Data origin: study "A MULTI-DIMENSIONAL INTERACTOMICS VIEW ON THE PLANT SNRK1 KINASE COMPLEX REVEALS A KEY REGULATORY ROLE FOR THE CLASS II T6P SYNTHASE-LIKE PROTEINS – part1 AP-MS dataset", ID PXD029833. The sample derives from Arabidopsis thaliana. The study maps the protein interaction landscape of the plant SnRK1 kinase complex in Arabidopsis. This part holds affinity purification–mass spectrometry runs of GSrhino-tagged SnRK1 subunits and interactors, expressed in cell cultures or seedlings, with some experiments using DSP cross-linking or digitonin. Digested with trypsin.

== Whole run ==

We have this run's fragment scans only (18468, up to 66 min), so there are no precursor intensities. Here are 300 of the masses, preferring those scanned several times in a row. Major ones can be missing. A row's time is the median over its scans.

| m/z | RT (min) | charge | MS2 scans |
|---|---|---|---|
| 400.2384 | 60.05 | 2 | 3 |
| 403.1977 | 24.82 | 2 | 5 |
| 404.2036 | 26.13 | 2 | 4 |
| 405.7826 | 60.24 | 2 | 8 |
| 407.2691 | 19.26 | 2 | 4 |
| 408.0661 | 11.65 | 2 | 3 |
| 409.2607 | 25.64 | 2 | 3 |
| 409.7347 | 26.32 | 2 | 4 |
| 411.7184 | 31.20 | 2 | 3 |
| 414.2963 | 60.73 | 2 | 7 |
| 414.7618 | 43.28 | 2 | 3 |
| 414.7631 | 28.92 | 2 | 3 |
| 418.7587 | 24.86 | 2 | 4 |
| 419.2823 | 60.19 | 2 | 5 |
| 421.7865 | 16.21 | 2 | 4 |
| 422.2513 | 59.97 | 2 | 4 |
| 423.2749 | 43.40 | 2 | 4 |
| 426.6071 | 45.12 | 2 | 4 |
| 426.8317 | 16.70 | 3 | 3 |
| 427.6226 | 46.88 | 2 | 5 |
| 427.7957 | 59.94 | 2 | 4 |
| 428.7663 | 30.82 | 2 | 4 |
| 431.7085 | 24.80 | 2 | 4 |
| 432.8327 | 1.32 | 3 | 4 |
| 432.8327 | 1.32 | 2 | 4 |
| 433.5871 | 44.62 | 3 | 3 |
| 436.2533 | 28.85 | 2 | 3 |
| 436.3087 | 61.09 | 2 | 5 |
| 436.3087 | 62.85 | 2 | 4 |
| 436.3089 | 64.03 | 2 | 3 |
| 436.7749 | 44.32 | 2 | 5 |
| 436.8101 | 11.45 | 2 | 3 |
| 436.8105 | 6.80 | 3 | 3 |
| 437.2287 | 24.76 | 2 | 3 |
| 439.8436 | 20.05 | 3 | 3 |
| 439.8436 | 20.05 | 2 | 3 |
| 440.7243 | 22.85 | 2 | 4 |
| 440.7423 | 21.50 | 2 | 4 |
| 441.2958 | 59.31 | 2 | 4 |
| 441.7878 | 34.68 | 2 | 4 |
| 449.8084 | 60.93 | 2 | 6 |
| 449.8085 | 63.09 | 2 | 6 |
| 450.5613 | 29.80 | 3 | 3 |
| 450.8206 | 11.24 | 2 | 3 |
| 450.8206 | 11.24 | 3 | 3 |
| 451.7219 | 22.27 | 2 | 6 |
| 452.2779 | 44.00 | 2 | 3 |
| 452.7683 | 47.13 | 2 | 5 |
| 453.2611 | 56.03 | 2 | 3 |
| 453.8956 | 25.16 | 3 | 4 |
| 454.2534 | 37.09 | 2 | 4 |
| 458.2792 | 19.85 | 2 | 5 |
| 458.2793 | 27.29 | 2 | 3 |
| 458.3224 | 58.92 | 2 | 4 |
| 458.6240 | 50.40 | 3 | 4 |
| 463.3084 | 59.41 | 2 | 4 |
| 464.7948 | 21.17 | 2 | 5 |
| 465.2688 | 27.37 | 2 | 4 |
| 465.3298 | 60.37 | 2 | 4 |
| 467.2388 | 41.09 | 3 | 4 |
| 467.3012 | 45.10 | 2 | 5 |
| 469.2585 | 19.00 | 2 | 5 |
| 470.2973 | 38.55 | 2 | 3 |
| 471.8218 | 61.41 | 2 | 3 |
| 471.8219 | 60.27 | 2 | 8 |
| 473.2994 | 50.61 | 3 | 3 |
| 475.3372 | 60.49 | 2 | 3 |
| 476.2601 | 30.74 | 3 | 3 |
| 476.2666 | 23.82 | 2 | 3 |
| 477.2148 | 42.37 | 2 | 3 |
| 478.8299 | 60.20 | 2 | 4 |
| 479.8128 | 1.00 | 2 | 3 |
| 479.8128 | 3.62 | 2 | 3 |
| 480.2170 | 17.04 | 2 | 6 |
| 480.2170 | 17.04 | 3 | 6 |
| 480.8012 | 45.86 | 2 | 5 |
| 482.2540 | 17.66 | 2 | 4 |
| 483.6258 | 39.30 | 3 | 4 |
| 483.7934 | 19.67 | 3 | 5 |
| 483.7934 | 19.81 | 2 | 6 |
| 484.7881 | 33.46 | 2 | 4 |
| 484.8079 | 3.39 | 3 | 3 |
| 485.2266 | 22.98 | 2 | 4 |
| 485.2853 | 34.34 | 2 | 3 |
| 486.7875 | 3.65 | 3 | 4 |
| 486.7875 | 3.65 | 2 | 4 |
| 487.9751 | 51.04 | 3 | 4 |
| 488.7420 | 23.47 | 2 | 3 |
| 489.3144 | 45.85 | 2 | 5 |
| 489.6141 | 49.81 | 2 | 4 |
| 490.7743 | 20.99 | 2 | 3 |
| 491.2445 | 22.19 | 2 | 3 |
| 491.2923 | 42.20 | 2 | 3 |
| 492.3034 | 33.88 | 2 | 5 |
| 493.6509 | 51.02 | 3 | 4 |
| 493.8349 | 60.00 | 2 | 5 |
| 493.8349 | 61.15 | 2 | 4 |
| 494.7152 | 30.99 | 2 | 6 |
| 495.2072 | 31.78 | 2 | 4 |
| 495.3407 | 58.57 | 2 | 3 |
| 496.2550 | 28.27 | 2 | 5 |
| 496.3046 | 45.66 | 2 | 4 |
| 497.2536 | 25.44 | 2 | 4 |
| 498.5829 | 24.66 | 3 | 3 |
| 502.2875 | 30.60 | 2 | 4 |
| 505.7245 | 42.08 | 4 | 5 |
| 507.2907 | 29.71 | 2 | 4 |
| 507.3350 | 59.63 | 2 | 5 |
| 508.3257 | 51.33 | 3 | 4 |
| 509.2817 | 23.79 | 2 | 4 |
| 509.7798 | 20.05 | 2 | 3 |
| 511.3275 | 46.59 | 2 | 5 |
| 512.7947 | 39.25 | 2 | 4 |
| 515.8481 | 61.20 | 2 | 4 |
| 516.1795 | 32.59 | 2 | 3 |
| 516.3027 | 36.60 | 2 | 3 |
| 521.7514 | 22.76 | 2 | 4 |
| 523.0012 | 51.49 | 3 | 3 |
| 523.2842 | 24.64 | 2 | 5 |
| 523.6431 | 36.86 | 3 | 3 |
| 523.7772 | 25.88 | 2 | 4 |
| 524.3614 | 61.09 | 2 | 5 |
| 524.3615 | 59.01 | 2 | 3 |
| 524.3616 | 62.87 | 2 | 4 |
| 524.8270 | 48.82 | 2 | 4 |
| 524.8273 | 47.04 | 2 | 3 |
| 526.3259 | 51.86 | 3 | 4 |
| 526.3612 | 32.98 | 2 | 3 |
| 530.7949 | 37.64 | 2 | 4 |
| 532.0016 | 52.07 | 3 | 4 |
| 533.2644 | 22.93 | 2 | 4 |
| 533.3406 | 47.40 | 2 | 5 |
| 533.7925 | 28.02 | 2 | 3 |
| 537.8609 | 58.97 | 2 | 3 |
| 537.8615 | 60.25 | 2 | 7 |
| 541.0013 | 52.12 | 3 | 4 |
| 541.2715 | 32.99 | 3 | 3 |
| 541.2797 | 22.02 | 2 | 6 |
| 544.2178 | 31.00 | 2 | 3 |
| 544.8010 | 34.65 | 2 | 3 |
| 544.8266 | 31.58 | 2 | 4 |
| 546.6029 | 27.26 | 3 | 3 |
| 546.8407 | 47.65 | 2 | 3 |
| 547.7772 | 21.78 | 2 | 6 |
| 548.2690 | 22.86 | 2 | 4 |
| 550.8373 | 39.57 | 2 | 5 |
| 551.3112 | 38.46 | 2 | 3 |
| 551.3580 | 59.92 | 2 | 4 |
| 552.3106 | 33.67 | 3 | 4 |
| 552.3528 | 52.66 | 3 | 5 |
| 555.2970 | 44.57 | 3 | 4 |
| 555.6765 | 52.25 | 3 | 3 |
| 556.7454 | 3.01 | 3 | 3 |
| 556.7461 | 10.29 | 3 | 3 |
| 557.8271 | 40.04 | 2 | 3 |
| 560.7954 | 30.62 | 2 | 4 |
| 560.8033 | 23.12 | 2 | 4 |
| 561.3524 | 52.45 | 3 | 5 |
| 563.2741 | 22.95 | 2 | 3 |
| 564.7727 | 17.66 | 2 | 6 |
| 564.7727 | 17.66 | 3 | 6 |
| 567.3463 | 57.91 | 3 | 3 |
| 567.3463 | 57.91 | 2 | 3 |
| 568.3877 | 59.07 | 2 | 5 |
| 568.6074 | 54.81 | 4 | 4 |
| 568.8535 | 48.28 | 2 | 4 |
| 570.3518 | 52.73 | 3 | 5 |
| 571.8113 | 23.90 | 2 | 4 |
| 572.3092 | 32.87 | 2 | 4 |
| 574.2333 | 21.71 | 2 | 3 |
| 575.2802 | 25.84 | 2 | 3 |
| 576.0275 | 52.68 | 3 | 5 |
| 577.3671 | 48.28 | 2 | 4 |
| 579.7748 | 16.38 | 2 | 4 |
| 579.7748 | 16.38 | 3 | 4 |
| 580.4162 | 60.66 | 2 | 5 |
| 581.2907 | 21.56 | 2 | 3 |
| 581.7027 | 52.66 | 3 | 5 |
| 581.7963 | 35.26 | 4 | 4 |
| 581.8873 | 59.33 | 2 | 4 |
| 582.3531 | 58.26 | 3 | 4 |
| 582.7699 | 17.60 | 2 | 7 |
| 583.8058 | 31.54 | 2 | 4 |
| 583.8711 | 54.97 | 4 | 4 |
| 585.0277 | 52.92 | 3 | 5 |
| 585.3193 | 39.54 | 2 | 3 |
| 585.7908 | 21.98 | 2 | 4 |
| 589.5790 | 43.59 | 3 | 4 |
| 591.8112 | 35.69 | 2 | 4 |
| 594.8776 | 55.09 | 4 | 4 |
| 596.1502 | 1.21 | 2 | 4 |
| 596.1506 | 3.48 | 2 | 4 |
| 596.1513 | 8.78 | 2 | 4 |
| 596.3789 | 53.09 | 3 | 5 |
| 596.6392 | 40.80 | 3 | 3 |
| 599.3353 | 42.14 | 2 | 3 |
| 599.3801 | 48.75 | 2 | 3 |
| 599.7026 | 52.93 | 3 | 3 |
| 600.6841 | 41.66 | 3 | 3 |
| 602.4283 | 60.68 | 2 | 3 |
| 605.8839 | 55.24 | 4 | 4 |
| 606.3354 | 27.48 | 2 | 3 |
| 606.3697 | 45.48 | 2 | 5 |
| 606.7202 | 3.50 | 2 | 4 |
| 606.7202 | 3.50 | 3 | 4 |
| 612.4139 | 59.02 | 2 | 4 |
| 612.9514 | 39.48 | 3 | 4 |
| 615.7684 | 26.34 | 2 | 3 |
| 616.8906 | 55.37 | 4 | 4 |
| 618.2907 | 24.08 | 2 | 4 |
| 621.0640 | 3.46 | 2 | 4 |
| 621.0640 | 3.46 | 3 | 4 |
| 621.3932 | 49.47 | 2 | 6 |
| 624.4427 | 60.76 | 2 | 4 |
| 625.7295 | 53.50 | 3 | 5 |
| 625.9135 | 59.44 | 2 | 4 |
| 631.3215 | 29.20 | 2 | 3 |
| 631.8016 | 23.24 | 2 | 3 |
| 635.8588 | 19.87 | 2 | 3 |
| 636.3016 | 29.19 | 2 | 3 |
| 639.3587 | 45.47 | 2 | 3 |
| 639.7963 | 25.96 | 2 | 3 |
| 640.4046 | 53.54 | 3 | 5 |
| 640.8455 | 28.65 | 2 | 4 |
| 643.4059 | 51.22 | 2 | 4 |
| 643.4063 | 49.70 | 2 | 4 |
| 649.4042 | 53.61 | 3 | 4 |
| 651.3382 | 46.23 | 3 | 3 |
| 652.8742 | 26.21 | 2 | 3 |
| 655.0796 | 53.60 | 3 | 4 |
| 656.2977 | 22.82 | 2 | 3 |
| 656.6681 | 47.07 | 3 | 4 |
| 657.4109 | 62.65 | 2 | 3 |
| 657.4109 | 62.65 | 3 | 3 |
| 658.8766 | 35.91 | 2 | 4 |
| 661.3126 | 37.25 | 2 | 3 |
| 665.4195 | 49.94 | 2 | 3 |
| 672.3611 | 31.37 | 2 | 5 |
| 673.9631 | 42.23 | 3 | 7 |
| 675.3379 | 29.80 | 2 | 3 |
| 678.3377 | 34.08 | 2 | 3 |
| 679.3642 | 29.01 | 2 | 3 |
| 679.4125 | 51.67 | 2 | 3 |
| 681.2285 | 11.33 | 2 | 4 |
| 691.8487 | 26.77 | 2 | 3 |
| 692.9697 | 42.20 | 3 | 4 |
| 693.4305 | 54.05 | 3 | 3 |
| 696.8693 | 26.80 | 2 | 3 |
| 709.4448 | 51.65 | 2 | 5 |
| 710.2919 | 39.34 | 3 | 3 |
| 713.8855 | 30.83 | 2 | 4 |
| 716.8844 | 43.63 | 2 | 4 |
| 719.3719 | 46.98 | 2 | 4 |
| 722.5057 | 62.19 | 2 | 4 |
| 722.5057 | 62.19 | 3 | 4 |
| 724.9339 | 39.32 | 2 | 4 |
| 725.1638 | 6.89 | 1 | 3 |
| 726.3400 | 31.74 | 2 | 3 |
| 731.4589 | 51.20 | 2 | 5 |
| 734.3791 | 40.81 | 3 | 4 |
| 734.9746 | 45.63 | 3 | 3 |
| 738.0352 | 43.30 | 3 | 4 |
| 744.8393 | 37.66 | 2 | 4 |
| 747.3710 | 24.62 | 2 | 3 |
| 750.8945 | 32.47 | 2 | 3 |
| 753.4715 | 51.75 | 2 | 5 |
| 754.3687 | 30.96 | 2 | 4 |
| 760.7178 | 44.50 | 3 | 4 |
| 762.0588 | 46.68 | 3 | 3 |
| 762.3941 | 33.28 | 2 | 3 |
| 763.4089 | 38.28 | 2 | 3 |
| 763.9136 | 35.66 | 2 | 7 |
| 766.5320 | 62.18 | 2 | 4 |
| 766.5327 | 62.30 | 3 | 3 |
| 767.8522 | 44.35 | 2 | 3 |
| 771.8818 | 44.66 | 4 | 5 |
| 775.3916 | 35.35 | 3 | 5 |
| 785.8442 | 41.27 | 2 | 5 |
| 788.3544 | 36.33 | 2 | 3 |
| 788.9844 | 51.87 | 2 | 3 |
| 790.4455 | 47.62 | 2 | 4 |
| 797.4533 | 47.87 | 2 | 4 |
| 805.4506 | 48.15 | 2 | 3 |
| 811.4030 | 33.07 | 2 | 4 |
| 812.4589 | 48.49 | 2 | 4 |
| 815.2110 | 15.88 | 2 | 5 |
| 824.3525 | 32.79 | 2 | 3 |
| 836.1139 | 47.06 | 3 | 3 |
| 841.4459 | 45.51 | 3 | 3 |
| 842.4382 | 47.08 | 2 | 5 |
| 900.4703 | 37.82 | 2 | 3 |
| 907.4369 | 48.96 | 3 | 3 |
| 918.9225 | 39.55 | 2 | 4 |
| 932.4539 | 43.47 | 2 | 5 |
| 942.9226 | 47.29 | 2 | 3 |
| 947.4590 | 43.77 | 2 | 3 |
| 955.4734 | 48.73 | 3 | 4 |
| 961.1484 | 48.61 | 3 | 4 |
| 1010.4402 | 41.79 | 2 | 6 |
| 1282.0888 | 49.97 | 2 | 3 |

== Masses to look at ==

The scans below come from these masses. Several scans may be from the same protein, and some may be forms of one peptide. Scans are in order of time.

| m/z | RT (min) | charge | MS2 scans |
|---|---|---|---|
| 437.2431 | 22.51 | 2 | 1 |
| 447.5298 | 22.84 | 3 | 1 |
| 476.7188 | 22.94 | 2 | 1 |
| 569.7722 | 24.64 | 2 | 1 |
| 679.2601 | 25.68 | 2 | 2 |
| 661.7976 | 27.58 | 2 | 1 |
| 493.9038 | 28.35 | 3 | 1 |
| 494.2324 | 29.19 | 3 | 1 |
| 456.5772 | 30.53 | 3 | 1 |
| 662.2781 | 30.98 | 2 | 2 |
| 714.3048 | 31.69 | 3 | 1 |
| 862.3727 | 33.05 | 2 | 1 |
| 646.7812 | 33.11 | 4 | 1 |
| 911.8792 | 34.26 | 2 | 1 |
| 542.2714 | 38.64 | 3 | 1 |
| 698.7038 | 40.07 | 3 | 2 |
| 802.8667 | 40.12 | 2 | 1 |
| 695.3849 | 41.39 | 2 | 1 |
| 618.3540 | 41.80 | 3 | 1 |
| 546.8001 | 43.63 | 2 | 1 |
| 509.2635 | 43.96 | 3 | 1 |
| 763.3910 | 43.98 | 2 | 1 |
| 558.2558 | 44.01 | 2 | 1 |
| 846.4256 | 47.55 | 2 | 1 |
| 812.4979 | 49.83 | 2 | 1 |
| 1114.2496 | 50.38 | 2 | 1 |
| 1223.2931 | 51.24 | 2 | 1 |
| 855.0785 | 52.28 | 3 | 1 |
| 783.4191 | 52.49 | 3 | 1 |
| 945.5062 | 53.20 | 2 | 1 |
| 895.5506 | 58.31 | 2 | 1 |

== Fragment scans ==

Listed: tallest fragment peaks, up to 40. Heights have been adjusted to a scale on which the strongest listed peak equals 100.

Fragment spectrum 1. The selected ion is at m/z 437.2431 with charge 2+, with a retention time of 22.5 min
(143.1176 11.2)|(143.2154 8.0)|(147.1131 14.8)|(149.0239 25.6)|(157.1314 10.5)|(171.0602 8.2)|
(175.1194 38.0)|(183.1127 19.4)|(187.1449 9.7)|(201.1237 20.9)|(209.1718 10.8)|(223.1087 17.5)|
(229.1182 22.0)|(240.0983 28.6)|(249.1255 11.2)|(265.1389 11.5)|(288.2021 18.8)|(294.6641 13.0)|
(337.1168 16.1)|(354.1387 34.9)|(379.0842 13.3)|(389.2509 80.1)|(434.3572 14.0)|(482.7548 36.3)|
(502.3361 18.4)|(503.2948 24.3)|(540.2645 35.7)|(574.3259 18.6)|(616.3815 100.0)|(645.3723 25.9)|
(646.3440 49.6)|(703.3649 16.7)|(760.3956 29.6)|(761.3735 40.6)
Proposed sequence: EQNITIR
Confidence: good, 90%
Ions assigned: 616.3815 y5, 389.2509 y3, 175.1194 y1, 354.1387 b3-18, 240.0983 b2-18, 288.2021 y2, 502.3361 y4

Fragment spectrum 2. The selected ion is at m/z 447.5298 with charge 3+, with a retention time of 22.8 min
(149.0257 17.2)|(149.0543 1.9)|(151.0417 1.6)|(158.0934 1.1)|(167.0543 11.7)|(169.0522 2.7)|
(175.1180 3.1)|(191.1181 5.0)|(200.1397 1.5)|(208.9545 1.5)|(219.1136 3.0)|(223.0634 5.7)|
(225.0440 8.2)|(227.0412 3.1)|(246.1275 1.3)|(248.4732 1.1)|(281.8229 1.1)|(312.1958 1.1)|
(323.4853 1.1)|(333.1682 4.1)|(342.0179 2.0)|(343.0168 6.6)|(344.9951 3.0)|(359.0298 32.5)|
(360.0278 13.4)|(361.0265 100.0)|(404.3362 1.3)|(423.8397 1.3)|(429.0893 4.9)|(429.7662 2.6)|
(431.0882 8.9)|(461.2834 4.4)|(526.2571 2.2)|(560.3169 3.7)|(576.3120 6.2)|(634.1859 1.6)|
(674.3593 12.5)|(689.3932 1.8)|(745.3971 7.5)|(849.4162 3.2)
Proposed sequence: C(cam)EAMC(cam)IDGTKR
Confidence: good, 90%
Source protein: Eukaryotic translation initiation factor 4C (At2g04520, A0A178VW73)
Ions assigned: 576.3120 y5, 461.2834 y4, 849.4162 y7, 175.1180 y1, 526.2571 y9^2, 689.3932 y6, 634.1859 b5-18, 158.0934 y1-17

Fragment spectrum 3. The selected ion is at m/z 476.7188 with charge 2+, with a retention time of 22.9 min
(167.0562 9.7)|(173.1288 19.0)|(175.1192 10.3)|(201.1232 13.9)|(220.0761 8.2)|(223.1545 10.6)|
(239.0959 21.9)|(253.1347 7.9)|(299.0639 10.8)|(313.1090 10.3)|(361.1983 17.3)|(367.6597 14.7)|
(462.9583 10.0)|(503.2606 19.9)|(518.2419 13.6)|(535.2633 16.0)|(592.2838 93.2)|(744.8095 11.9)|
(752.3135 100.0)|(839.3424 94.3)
Proposed sequence: LSC(cam)GSSWR
Confidence: firm, 99%
Source protein: hypothetical protein (AT9943_LOCUS9299, A0A7G2EFV0)
Ions assigned: 752.3135 y6, 839.3424 y7, 592.2838 y5, 173.1288 a2, 361.1983 y2, 535.2633 y4, 367.6597 y6-18^2, 201.1232 b2, 175.1192 y1

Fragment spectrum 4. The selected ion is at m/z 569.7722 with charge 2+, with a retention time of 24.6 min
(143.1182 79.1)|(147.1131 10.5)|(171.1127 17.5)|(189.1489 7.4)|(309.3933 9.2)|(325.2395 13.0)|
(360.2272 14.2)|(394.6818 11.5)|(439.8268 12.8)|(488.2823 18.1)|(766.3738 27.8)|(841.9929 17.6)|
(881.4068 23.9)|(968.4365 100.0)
Proposed sequence: GISDYDQGGVK
Confidence: firm, 99%
Source protein: Peroxisomal and mitochondrial division factor 1 (PMD1, Q9LXR8)
Ions assigned: 968.4365 y9, 143.1182 a2, 766.3738 y7, 881.4068 y8, 488.2823 y5, 171.1127 b2, 360.2272 y4, 147.1131 y1

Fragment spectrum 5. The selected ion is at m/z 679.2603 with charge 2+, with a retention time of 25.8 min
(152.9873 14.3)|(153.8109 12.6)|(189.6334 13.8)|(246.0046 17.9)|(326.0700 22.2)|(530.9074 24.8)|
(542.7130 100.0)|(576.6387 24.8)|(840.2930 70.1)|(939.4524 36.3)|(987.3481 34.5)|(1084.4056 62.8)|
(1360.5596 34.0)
Proposed sequence: GDTPFC(cam)SEEC(cam)R
Confidence: good, 90%
Source protein: FCS-Like Zinc finger 1 (FLZ1, Q9FGQ9) (or a close relative)
Ions assigned: 542.7130 y8^2, 840.2930 y6, 1084.4056 y8, 987.3481 y7

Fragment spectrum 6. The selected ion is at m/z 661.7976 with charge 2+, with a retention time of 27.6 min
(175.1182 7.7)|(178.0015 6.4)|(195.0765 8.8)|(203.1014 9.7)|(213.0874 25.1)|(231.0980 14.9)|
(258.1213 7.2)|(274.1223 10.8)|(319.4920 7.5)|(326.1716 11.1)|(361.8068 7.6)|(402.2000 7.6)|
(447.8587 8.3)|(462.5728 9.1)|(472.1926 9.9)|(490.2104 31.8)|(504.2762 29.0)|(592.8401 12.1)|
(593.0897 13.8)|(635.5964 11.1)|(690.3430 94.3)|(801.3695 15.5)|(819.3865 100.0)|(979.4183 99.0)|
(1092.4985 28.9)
Proposed sequence: ETLC(cam)EGESLER
Confidence: firm, 99%
Source protein: hypothetical protein (AT9943_LOCUS9299, A0A7G2EFV0)
Ions assigned: 819.3865 y7, 979.4183 y8, 690.3430 y6, 490.2104 y8^2, 504.2762 y4, 1092.4985 y9, 213.0874 b2-18, 801.3695 y7-18, 231.0980 b2, 326.1716 b3-18, 274.1223 int. LC(cam), 203.1014 a2, 175.1182 y1

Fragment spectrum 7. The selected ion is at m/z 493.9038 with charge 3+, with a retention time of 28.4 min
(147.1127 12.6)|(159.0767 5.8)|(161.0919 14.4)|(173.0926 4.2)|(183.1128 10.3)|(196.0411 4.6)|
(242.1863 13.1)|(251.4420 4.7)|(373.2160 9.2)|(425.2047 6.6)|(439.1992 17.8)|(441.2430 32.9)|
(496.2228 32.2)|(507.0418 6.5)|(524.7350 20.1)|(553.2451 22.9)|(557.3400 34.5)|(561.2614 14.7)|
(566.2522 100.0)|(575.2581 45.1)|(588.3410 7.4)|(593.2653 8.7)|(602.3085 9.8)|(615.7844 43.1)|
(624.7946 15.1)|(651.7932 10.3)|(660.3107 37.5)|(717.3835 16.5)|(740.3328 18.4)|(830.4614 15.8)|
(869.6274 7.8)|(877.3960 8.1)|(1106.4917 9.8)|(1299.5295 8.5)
Proposed sequence: SRDYAFHNGTVAAA
Confidence: firm, 99%
Source protein: FCS-Like Zinc finger 1 (FLZ1, Q9FGQ9)
Ions assigned: 566.2522 b10-18^2, 575.2581 b10^2, 615.7844 b11-18^2, 660.3107 b12^2, 496.2228 b8^2, 524.7350 b9^2, 740.3328 b6, 439.1992 b7^2, 624.7946 b11^2, 161.0919 y2, 651.7932 b12-17^2, 593.2653 b5, 877.3960 b7, 159.0767 int. GT

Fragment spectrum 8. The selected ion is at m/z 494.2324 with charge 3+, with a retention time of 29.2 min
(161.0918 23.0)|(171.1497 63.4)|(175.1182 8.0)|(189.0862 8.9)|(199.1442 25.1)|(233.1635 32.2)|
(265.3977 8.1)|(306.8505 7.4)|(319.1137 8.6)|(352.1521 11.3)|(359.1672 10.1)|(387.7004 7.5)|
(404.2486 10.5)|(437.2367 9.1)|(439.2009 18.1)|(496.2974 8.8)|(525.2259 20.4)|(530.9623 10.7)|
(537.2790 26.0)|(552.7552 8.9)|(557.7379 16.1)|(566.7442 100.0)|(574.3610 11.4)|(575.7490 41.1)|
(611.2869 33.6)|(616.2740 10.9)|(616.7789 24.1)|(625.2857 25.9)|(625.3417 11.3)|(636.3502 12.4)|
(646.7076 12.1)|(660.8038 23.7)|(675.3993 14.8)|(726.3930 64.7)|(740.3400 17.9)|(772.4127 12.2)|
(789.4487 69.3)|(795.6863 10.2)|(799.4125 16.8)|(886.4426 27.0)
Compared with scan 7, this peptide measures about 0.99 Da heavier. Recurring here: scan 7's b6, b7^2 and y2. Moved by the same mass, divided by the ion's charge: scan 7's b9^2 to 525.2259, b10^2 to 575.7490, b11^2 to 625.2857, b12^2 to 660.8038.
Proposed sequence: SRDYAFHN(deam)GTVAAA
Confidence: good, 95%
Source protein: FCS-Like Zinc finger 1 (FLZ1, Q9FGQ9)
Ions assigned: 566.7442 b10-18^2, 575.7490 b10^2, 625.2857 b11^2, 660.8038 b12^2, 161.0918 y2, 525.2259 b9^2, 439.2009 b7^2, 740.3400 b6, 616.2740 b11-18^2, 359.1672 b3, 552.7552 y11-18^2

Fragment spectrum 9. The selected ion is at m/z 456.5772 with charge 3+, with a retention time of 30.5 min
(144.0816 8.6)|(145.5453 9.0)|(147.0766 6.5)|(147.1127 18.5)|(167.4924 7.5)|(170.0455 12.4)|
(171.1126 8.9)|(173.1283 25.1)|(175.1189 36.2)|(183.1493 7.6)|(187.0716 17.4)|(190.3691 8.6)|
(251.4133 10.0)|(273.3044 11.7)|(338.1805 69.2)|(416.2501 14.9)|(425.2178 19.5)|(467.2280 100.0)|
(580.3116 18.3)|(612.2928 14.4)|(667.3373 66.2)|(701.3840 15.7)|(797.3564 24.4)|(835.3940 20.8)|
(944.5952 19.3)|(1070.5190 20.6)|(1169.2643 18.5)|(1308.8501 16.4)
Proposed sequence: KLSSVGESIEYR
Confidence: firm, 99%
Source protein: Signal recognition particle 14 kDa protein (SRP14, O04421)
Ions assigned: 467.2280 y3, 338.1805 y2, 667.3373 y5, 175.1189 y1, 835.3940 y7-18, 580.3116 y4, 187.0716 int. GE, 701.3840 b7, 416.2501 b4

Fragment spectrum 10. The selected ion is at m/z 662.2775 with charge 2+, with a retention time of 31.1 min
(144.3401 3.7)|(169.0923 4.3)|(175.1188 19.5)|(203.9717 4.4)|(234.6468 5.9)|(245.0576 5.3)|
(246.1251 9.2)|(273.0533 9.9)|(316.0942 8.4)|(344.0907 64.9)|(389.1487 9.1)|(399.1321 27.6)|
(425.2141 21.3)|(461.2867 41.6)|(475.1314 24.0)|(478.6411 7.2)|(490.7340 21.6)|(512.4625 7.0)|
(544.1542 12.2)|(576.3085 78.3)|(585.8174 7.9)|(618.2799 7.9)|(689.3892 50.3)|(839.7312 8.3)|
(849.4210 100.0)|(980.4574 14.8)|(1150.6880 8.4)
Compared with scan 2, this peptide measures about 17.03 Da lighter. Shared peaks include that scan's y1, y4, y5, y6 and y7.
Proposed sequence: C(pyrocam)EAMC(cam)IDGTKR
Confidence: fair, 75%
Source protein: Eukaryotic translation initiation factor 4C (At2g04520, A0A178VW73), if the peptide is right
Ions assigned: 849.4210 y7, 576.3085 y5, 344.0907 b3, 689.3892 y6, 461.2867 y4, 475.1314 b4, 490.7340 y8^2, 425.2141 y7^2, 175.1188 y1, 980.4574 y8, 273.0533 b2, 389.1487 int. C(cam)ID, 316.0942 a3, 245.0576 a2

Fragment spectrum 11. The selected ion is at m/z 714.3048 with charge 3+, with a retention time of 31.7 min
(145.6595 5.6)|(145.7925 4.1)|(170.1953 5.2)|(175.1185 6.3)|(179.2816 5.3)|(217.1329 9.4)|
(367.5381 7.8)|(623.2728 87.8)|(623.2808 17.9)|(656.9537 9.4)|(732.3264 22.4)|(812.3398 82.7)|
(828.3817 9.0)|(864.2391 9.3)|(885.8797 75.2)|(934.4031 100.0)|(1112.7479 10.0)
Proposed sequence: GDTPFC(cam)SEEC(cam)RQEQIER
Confidence: good, 90%
Source protein: FCS-Like Zinc finger 1 (FLZ1, Q9FGQ9)
Ions assigned: 934.4031 y14^2, 623.2728 y14^3, 812.3398 y12^2, 885.8797 y13^2, 732.3264 y11^2, 656.9537 y15^3, 175.1185 y1

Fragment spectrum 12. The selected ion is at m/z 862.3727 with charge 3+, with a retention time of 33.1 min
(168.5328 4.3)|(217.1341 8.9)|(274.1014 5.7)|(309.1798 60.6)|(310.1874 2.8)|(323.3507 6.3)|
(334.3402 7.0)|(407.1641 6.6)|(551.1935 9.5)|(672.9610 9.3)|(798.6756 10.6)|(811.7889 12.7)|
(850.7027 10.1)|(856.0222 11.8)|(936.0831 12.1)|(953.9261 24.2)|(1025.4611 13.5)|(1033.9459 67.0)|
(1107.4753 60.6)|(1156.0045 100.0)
Proposed sequence: GDTPFC(cam)SEEC(cam)RQEQIERDEAK as its M+1 isotope
Confidence: tentative, 60%
Source protein: FCS-Like Zinc finger 1 (FLZ1, Q9FGQ9), if the peptide is right
Ions assigned: 1156.0045 y18^2, 1033.9459 y16^2, 1107.4753 y17^2, 953.9261 y15^2, 856.0222 precursor-18^3, 274.1014 b3

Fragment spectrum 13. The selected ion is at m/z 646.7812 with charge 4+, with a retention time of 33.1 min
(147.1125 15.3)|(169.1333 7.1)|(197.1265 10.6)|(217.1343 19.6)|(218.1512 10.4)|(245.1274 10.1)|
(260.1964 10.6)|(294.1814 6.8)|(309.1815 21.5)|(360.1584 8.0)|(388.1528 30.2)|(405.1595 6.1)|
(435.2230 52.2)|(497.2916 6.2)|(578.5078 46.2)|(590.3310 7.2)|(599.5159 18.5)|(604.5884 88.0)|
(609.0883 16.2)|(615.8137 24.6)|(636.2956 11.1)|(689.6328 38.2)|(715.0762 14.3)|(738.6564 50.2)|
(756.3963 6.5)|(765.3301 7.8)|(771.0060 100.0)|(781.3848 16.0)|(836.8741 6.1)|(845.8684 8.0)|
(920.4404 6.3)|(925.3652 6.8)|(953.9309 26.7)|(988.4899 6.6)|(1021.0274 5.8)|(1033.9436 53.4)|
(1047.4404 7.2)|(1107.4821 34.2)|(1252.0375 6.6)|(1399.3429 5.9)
Relative to scan 11, the neutral mass is about 443.20 Da heavier. Moved by the same mass, divided by the ion's charge: that scan's y11^2 to 953.9309 (y15^2 here), y12^2 to 1033.9436 (y16^2 here), y13^2 to 1107.4821 (y17^2 here), y14^3 to 771.0060 (y18^3 here).
Proposed sequence: GDTPFC(cam)SEEC(cam)RQEQIERDEAK
Confidence: good, 90%
Source protein: FCS-Like Zinc finger 1 (FLZ1, Q9FGQ9)
Ions assigned: 771.0060 y18^3, 1033.9436 y16^2, 738.6564 y17^3, 578.5078 y18^4, 689.6328 y16^3, 1107.4821 y17^2, 953.9309 y15^2, 217.1343 int. PF-28, 147.1125 y1, 636.2956 y15^3, 218.1512 y2, 245.1274 int. PF, 405.1595 int. PFC(cam)

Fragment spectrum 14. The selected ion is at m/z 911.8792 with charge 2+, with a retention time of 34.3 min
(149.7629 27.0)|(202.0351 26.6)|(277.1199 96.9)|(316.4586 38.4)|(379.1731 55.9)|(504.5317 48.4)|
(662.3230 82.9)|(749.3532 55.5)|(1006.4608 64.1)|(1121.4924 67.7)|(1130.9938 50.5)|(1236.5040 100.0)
Proposed sequence: FEYFDDEQSGGQSGTR
Confidence: good, 90%
Source protein: Probable ADP-ribosylation factor GTPase-activating protein AGD9 (AGD9, Q9FIQ0)
Ions assigned: 1236.5040 y12, 277.1199 b2, 662.3230 y7, 1121.4924 y11, 1006.4608 y10, 749.3532 y8

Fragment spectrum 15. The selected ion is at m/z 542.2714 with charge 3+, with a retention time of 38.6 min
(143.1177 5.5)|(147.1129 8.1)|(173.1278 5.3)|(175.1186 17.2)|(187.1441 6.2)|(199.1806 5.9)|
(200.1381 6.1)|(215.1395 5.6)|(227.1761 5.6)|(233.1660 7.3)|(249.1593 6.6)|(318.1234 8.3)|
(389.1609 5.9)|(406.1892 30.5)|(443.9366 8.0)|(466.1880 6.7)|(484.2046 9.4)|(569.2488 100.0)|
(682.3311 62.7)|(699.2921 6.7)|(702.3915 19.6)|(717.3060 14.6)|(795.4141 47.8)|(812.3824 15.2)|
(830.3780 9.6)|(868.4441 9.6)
Proposed sequence: EDKEQSILLYAC(cam)R
Confidence: firm, 99%
Source protein: DNA-directed RNA polymerases II, IV and V subunit 9B (NRPB9B, Q8L5V0)
Ions assigned: 569.2488 y4, 682.3311 y5, 795.4141 y6, 406.1892 y3, 175.1186 y1, 812.3824 b7-18, 717.3060 b6, 830.3780 b7, 484.2046 b4-18, 318.1234 y2-17, 699.2921 b6-18, 199.1806 int. IL-28, 389.1609 y3-17, 227.1761 int. IL

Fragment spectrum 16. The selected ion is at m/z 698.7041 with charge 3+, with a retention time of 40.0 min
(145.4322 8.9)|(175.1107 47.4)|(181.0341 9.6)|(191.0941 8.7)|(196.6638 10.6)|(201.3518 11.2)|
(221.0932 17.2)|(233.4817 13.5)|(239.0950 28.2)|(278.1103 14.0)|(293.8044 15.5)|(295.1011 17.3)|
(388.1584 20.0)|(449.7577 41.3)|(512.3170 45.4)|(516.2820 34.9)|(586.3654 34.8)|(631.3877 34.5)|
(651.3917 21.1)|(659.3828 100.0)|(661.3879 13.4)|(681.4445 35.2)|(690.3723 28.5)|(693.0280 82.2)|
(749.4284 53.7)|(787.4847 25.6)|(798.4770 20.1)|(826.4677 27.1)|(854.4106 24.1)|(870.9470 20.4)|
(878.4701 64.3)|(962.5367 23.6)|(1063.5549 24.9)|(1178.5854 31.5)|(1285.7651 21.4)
Proposed sequence: RELIFKEDGQEYAQVLR
Confidence: firm, 99%
Source protein: Eukaryotic translation initiation factor 4C (At2g04520, A0A178VW73)
Ions assigned: 659.3828 b5, 693.0280 precursor-17^3, 878.4701 y7, 749.4284 y6, 512.3170 b4, 449.7577 b7-18^2, 516.2820 b8^2, 586.3654 y5, 631.3877 a5, 1178.5854 y10, 787.4847 b6, 1063.5549 y9, 854.4106 b14^2

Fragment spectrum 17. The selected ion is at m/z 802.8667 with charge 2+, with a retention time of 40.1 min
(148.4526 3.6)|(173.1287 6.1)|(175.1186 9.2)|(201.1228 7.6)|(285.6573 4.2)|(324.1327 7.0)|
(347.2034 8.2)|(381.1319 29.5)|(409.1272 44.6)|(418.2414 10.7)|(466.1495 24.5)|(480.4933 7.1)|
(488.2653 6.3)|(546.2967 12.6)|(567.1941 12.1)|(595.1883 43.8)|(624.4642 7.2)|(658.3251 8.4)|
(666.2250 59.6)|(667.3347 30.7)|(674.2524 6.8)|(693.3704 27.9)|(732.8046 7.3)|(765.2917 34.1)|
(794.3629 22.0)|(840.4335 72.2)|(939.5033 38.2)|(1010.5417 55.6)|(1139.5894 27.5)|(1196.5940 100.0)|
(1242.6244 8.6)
Proposed sequence: C(cam)Q(-nh3)HGEAVFFQATAR
Confidence: good, 90%
Source protein: DNA-directed RNA polymerases II, IV and V subunit 9B (NRPB9B, Q8L5V0)
Ions assigned: 1196.5940 y11, 840.4335 y7, 666.2250 b6, 1010.5417 y9, 409.1272 b3, 595.1883 b5, 939.5033 y8, 765.2917 b7, 667.3347 y12^2, 381.1319 a3, 693.3704 y6, 1139.5894 y10, 466.1495 b4, 794.3629 precursor-17^2, 546.2967 y5, 567.1941 a5, 418.2414 y4, 175.1186 y1, 658.3251 y12-18^2, 347.2034 y3

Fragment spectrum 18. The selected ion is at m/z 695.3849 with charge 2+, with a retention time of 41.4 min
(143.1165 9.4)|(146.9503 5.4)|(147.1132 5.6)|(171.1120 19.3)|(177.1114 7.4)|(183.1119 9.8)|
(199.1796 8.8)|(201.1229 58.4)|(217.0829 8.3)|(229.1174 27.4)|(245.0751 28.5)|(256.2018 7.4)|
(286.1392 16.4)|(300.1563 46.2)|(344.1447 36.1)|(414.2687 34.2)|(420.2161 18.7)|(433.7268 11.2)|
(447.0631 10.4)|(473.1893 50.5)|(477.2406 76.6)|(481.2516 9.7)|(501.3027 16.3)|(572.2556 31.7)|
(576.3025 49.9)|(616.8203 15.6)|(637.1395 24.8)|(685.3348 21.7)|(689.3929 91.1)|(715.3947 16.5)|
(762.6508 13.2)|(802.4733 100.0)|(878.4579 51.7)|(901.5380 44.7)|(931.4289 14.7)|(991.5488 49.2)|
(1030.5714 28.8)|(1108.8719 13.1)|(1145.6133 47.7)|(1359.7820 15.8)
Proposed sequence: LGEVLYDVSPGLK
Confidence: firm, 99%
Source protein: hypothetical protein (At5g09380, A0A384KIZ2)
Ions assigned: 878.4579 y8, 991.5488 y9, 300.1563 b3, 414.2687 y4, 171.1120 b2, 715.3947 y7, 286.1392 int. GEV, 501.3027 y5, 143.1165 a2, 147.1132 y1

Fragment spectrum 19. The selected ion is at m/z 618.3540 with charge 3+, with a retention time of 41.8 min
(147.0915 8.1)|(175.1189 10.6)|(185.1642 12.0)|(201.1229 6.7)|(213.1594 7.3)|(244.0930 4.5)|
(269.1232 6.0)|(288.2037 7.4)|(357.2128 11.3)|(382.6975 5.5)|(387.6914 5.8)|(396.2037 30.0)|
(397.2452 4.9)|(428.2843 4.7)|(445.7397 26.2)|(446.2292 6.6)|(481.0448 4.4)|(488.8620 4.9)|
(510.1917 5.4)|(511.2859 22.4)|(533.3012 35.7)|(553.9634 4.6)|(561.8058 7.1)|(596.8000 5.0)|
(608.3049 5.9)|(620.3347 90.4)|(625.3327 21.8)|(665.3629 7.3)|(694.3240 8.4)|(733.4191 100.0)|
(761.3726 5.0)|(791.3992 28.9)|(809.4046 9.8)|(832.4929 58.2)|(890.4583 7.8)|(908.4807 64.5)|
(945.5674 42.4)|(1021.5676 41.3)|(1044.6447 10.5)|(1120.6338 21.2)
Proposed sequence: KVEPGNPSVLVISSSALR
Confidence: firm, 99%
Source protein: hypothetical protein (AT9943_LOCUS9299, A0A7G2EFV0)
Ions assigned: 733.4191 y7, 620.3347 y6, 908.4807 b9, 832.4929 y8, 945.5674 y9, 1021.5676 b10, 533.3012 y5, 396.2037 b8-18^2, 791.3992 b8-18, 445.7397 b9-18^2, 511.2859 b5, 625.3327 b6, 1120.6338 b11, 185.1642 int. VL-28, 357.2128 b3, 175.1189 y1, 1044.6447 y10, 809.4046 b8, 288.2037 y2, 213.1594 int. VL, 201.1229 int. IS, 446.2292 b9-17^2, 269.1232 int. PGN, 608.3049 b6-17, 397.2452 int. PSVL

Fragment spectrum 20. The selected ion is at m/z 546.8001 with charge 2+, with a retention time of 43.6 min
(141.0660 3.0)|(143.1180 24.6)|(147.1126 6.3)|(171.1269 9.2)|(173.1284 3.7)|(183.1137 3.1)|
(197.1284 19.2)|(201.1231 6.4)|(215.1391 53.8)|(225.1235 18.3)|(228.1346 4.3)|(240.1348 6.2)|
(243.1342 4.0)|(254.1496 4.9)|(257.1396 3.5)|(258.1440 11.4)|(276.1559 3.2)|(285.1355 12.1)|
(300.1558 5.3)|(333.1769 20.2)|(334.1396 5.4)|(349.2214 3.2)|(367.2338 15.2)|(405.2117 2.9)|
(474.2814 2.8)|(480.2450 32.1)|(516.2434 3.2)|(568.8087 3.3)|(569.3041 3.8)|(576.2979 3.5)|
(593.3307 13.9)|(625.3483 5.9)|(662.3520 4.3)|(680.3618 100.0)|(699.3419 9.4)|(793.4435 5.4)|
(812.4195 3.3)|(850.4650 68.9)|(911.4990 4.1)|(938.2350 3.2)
Proposed sequence: ELGISLFGEK
Confidence: firm, 99%
Source protein: hypothetical protein (AT9943_LOCUS12062, A0A7G2EQI7)
Ions assigned: 680.3618 y6, 850.4650 y8, 215.1391 a2, 480.2450 y4, 333.1769 y3, 225.1235 b2-18, 593.3307 y5, 258.1440 y2-18, 201.1231 int. IS, 147.1126 y1, 793.4435 y7, 334.1396 int. FGE, 300.1558 b3, 662.3520 y6-18, 243.1342 b2, 173.1284 int. IS-28, 576.2979 y5-17, 276.1559 y2, 183.1137 int. IS-18, 405.2117 int. SLFG

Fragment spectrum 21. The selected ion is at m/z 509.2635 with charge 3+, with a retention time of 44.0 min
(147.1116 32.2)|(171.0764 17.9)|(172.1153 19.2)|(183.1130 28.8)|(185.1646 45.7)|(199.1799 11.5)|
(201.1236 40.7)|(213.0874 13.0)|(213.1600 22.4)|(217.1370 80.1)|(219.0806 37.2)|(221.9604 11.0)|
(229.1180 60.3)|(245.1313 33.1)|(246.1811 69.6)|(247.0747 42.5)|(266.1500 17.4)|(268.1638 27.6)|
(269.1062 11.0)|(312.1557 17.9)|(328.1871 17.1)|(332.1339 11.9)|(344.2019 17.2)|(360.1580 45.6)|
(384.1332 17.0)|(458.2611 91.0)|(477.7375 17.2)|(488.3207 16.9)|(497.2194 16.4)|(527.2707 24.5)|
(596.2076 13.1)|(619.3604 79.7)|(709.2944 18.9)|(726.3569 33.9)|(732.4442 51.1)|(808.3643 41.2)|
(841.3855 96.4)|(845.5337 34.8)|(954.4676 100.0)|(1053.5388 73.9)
Proposed sequence: LDMIVIDMHPDVK
Confidence: firm, 99%
Source protein: hypothetical protein (AT9943_LOCUS9299, A0A7G2EFV0)
Ions assigned: 954.4676 y8, 841.3855 y7, 458.2611 y4, 217.1370 int. MI-28, 1053.5388 y9, 246.1811 y2, 229.1180 b2, 185.1646 int. IV-28, 360.1580 b3, 247.0747 int. DM, 201.1236 a2, 219.0806 int. DM-28, 726.3569 y6, 245.1313 int. MI, 147.1116 y1, 527.2707 y9^2, 213.1600 int. IV, 312.1557 int. PDV, 477.7375 y8^2, 344.2019 int. MIV, 328.1871 int. VID, 384.1332 int. DMH, 497.2194 int. IDMH, 213.0874 int. PD, 269.1062 int. MH

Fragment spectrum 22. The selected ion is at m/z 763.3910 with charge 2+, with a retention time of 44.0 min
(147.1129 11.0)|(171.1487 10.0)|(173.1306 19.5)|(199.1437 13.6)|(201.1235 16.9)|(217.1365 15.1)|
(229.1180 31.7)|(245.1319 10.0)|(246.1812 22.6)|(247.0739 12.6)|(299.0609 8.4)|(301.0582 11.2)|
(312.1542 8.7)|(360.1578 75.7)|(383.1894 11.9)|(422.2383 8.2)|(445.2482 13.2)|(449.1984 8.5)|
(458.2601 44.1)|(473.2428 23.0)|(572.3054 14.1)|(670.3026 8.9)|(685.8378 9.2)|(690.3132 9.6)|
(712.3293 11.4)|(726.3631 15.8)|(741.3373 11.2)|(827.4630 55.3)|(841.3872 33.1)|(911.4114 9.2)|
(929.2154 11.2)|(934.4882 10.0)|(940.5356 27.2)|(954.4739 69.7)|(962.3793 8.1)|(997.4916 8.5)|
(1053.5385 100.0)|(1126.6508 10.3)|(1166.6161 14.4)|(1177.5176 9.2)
The same neutral mass as scan 21, in a different charge state and at about the same time. Shared peaks include that scan's b3, y1, y2, y4, y6, y7, y8 and y9.
Proposed sequence: LDMIVIDMHPDVK
Confidence: firm, 99%
Source protein: hypothetical protein (AT9943_LOCUS9299, A0A7G2EFV0)
Ions assigned: 1053.5385 y9, 360.1578 b3, 954.4739 y8, 458.2601 y4, 841.3872 y7, 229.1180 b2, 473.2428 b4, 246.1812 y2, 201.1235 a2, 726.3631 y6, 217.1365 int. MI-28, 1166.6161 y10, 572.3054 b5, 445.2482 a4, 247.0739 int. DM, 147.1129 y1, 245.1319 int. MI, 312.1542 int. PDV

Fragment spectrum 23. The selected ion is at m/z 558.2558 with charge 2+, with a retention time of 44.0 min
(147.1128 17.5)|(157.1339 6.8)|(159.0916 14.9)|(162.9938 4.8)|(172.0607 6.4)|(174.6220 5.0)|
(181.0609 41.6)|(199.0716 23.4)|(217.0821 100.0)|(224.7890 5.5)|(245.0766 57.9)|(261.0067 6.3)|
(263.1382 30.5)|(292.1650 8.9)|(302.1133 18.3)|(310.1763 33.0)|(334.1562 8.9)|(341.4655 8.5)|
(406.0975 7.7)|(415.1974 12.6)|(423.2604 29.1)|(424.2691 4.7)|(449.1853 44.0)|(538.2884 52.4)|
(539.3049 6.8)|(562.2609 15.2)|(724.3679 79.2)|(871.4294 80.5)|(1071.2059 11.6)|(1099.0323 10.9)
Proposed sequence: DEFWDLYK
Confidence: firm, 99%
Source protein: hypothetical protein (AT9943_LOCUS9299, A0A7G2EFV0)
Ions assigned: 217.0821 a2, 871.4294 y6, 724.3679 y5, 245.0766 b2, 538.2884 y4, 449.1853 int. FWD, 310.1763 y2, 423.2604 y3, 302.1133 int. WD, 147.1128 y1, 159.0916 immonium W, 415.1974 int. WDL, 292.1650 y2-18, 334.1562 int. FW

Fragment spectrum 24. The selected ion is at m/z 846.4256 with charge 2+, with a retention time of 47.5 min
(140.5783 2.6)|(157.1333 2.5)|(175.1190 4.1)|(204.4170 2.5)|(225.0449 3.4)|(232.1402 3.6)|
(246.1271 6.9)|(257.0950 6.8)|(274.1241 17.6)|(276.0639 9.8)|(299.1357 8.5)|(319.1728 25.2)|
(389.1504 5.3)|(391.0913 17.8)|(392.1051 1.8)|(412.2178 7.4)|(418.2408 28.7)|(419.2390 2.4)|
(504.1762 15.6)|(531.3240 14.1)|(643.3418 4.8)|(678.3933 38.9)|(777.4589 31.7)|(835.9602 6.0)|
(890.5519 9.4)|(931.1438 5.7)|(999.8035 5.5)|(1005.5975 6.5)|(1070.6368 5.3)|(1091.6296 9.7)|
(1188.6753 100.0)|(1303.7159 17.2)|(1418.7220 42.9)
Proposed sequence: LC(cam)DDPSNLVFIVSGR
Confidence: firm, 99%
Source protein: Probable alpha,alpha-trehalose-phosphate synthase [UDP-forming] 11 (TPS11, Q9ZV48)
Ions assigned: 1188.6753 y11, 1418.7220 y13, 678.3933 y6, 777.4589 y7, 418.2408 y4, 319.1728 y3, 391.0913 int. C(cam)DD, 274.1241 b2, 1303.7159 y12, 504.1762 b4, 531.3240 y5, 276.0639 int. C(cam)D, 1091.6296 y10, 890.5519 y8, 299.1357 int. PSN, 412.2178 int. PSNL, 246.1271 a2, 389.1504 b3, 643.3418 y12-18^2, 175.1190 y1, 232.1402 y2

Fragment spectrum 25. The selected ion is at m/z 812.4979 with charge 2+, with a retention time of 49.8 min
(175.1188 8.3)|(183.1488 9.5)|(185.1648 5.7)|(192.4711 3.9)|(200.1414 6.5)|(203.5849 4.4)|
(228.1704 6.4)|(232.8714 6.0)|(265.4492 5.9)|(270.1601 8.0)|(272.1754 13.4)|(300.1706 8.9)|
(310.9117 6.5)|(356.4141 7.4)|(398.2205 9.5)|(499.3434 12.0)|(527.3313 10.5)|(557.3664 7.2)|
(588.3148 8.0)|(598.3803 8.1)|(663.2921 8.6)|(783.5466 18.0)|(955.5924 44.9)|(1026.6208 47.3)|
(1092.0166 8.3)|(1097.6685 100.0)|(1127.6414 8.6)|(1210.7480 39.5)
Proposed sequence: KVWIAAGDIILVGLR
Confidence: firm, 99%
Source protein: a variant or close relative of Eukaryotic translation initiation factor 4C (At2g04520, A0A178VW73)
Ions assigned: 1097.6685 y11, 1026.6208 y10, 955.5924 y9, 1210.7480 y12, 783.5466 y7, 272.1754 int. WI-28, 527.3313 b4, 300.1706 int. WI, 175.1188 y1, 598.3803 b5, 557.3664 y5, 228.1704 b2

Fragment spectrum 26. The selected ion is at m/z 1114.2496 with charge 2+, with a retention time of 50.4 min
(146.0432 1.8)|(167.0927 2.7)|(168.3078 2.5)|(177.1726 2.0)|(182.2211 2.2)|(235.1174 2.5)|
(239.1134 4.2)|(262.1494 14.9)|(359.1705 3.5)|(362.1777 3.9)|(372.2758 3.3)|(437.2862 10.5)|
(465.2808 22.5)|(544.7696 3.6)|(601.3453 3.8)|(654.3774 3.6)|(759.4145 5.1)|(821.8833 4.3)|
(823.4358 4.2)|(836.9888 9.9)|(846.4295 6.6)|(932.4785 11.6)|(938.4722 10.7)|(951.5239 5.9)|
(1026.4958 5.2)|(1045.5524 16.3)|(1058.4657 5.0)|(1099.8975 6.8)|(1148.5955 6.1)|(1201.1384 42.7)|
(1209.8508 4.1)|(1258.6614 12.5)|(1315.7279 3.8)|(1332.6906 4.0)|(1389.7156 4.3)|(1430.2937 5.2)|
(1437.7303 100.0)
Proposed sequence: unknown

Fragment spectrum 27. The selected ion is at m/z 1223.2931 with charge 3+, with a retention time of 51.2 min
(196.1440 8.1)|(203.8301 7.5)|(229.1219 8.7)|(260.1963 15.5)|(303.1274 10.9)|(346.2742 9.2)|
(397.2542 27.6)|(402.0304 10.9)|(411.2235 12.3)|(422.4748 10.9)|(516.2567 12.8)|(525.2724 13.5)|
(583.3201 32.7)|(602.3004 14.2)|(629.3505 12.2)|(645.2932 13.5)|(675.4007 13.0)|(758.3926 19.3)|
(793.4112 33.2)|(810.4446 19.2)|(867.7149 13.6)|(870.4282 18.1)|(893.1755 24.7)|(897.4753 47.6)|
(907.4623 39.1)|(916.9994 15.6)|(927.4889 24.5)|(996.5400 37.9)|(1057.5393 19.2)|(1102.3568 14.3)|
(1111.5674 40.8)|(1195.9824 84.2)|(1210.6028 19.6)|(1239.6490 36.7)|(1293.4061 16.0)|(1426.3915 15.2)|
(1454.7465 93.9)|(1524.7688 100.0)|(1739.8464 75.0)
Proposed sequence: VSSLELEPIKDTC(cam)IVELSQGLDQDVSNLGEHIK as its M+2 isotope
Confidence: good, 90%
Source protein: hypothetical protein (AT9943_LOCUS9299, A0A7G2EFV0)
Ions assigned: 1524.7688 y14, 1454.7465 y26^2, 1739.8464 y16, 897.4753 y8, 1111.5674 y10, 907.4623 b16^2, 996.5400 y9, 1239.6490 y11, 793.4112 b14^2, 583.3201 y5, 397.2542 y3, 758.3926 b7, 810.4446 y7, 870.4282 y16^2, 260.1963 y2, 516.2567 b5, 629.3505 b6

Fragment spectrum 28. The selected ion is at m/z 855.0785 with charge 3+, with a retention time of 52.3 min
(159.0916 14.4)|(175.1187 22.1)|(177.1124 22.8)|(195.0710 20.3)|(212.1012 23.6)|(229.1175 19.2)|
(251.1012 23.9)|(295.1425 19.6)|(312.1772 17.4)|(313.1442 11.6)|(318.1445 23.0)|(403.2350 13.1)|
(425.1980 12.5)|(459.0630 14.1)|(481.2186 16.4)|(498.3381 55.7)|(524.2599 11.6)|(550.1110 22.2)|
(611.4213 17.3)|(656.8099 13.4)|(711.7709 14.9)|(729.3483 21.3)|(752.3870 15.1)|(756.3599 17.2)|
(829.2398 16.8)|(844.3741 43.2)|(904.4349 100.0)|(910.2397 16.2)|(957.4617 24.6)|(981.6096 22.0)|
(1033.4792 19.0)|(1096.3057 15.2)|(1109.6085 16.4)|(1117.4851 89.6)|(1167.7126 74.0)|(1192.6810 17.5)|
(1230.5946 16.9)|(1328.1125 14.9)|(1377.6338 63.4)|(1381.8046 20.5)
Proposed sequence: NPTWASVPYGIFLC(cam)IDC(cam)SAVHR
Confidence: good, 90%
Source protein: Probable ADP-ribosylation factor GTPase-activating protein AGD9 (AGD9, Q9FIQ0)
Ions assigned: 904.4349 y15^2, 1117.4851 y9, 1377.6338 y11, 844.3741 y7, 957.4617 y8, 212.1012 b2, 318.1445 int. PYG, 175.1187 y1, 729.3483 y6, 295.1425 b3-18, 229.1175 int. ID, 312.1772 y2, 756.3599 b7, 481.2186 b4-18, 159.0916 immonium W

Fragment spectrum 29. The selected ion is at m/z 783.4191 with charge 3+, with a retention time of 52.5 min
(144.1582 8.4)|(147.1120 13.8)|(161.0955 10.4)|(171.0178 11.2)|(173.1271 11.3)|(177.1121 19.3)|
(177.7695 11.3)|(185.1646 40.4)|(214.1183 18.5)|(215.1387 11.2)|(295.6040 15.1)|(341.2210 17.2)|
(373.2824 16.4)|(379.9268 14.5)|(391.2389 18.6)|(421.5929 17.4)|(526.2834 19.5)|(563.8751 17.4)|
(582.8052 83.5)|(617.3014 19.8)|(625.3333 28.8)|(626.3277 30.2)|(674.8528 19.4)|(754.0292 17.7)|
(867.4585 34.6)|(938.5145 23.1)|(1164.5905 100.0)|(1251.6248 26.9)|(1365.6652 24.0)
Proposed sequence: IVQSLTEIVNSPEAEIYAMLK
Confidence: good, 90%
Source protein: At1g29350/F15D2_27 (Q8W0Z3)
Ions assigned: 1164.5905 y10, 582.8052 y10^2, 185.1646 a2, 867.4585 y7, 626.3277 y11^2, 625.3333 y5, 1251.6248 y11, 1365.6652 y12, 938.5145 y8, 617.3014 y11-18^2, 391.2389 y3, 214.1183 int. VN, 341.2210 b3, 147.1120 y1, 215.1387 int. LT

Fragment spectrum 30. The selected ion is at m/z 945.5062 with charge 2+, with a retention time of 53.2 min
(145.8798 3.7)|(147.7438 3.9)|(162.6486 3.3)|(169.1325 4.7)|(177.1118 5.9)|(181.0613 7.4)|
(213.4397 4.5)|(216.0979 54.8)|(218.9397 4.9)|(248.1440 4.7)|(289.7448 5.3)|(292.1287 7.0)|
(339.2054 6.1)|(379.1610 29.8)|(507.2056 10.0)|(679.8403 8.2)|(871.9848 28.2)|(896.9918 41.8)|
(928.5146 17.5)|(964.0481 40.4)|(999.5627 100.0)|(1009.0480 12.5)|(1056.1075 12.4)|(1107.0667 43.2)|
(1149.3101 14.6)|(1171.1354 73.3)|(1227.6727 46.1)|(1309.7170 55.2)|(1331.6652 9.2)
Proposed sequence: unidentified

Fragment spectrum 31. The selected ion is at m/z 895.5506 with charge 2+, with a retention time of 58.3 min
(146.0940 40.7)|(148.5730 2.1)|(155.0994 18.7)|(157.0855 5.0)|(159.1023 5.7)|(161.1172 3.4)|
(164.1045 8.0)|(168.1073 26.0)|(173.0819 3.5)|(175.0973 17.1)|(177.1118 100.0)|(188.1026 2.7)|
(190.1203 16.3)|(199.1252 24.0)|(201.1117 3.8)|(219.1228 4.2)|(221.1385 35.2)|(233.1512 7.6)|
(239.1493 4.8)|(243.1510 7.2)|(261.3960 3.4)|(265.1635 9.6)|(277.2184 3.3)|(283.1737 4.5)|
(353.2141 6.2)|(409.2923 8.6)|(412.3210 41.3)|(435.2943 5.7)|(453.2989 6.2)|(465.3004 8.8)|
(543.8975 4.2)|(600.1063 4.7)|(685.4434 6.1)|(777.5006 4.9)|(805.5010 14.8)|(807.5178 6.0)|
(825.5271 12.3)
Proposed sequence: unassigned

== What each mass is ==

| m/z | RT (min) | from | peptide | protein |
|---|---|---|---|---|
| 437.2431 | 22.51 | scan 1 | EQNITIR | - |
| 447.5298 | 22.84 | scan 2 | C(cam)EAMC(cam)IDGTKR | Eukaryotic translation initiation factor 4C (A0A178VW73) |
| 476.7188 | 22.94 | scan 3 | LSC(cam)GSSWR | hypothetical protein (A0A7G2EFV0) |
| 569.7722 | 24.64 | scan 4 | GISDYDQGGVK | PMD1 |
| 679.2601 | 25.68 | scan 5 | GDTPFC(cam)SEEC(cam)R | FLZ1 (or a close relative) |
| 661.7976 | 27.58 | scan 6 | ETLC(cam)EGESLER | hypothetical protein (A0A7G2EFV0) |
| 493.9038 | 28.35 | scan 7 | SRDYAFHNGTVAAA | FLZ1 |
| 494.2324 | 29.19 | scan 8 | SRDYAFHN(deam)GTVAAA | FLZ1 |
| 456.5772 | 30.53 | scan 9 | KLSSVGESIEYR | SRP14 |
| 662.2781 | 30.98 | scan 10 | C(pyrocam)EAMC(cam)IDGTKR (uncertain) | Eukaryotic translation initiation factor 4C (A0A178VW73), if the peptide is right |
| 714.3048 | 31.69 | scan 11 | GDTPFC(cam)SEEC(cam)RQEQIER | FLZ1 |
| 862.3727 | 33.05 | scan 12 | GDTPFC(cam)SEEC(cam)RQEQIERDEAK as its M+1 isotope (uncertain) | FLZ1, if the peptide is right |
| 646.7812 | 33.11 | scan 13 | GDTPFC(cam)SEEC(cam)RQEQIERDEAK | FLZ1 |
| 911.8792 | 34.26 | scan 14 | FEYFDDEQSGGQSGTR | AGD9 |
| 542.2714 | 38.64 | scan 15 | EDKEQSILLYAC(cam)R | NRPB9B |
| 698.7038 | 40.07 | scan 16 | RELIFKEDGQEYAQVLR | Eukaryotic translation initiation factor 4C (A0A178VW73) |
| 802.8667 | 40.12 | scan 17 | C(cam)Q(-nh3)HGEAVFFQATAR | NRPB9B |
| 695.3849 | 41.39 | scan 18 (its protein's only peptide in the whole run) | LGEVLYDVSPGLK | hypothetical protein (A0A384KIZ2) (rests on one peptide) |
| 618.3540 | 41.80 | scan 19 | KVEPGNPSVLVISSSALR | hypothetical protein (A0A7G2EFV0) |
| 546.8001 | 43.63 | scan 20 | ELGISLFGEK | hypothetical protein (A0A7G2EQI7) |
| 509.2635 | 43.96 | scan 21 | LDMIVIDMHPDVK | hypothetical protein (A0A7G2EFV0) |
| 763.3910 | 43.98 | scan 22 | LDMIVIDMHPDVK | hypothetical protein (A0A7G2EFV0) |
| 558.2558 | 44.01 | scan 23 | DEFWDLYK | hypothetical protein (A0A7G2EFV0) |
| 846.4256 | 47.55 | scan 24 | LC(cam)DDPSNLVFIVSGR | TPS11 |
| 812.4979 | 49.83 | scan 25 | KVWIAAGDIILVGLR | a variant or close relative of Eukaryotic translation initiation factor 4C (A0A178VW73) |
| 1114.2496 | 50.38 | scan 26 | no label | - |
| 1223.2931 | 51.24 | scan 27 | VSSLELEPIKDTC(cam)IVELSQGLDQDVSNLGEHIK as its M+2 isotope | hypothetical protein (A0A7G2EFV0) |
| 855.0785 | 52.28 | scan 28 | NPTWASVPYGIFLC(cam)IDC(cam)SAVHR | AGD9 |
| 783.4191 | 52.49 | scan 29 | IVQSLTEIVNSPEAEIYAMLK | At1g29350/F15D2_27 (Q8W0Z3) |
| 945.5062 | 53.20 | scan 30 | no label | - |
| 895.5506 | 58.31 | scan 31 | no label | - |

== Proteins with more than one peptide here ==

- Scans 2, 16 and 25: 3 peptides of Eukaryotic translation initiation factor 4C (At2g04520, A0A178VW73) or of its close relatives. Scan 10 may belong here too.
- Scans 3, 6, 19, 21, 22, 23 and 27: 6 peptides of hypothetical protein (AT9943_LOCUS9299, A0A7G2EFV0). These scans cover residues 95-164, 226-238 and 250-257 of its 288 residues.
- Scans 5, 7, 8, 11 and 13: 4 peptides of FCS-Like Zinc finger 1 (FLZ1, Q9FGQ9). These scans cover residues 119-139 and 164-177 of its 177 residues. 1 of the peptides could also come from a close relative. Scan 12 may belong here too.
- Scans 14 and 28: 2 peptides of Probable ADP-ribosylation factor GTPase-activating protein AGD9 (AGD9, Q9FIQ0). These scans cover residues 32-53 and 241-256 of its 402 residues.
- Scans 15 and 17: 2 peptides of DNA-directed RNA polymerases II, IV and V subunit 9B (NRPB9B, Q8L5V0). These scans cover residues 18-30 and 79-92 of its 114 residues.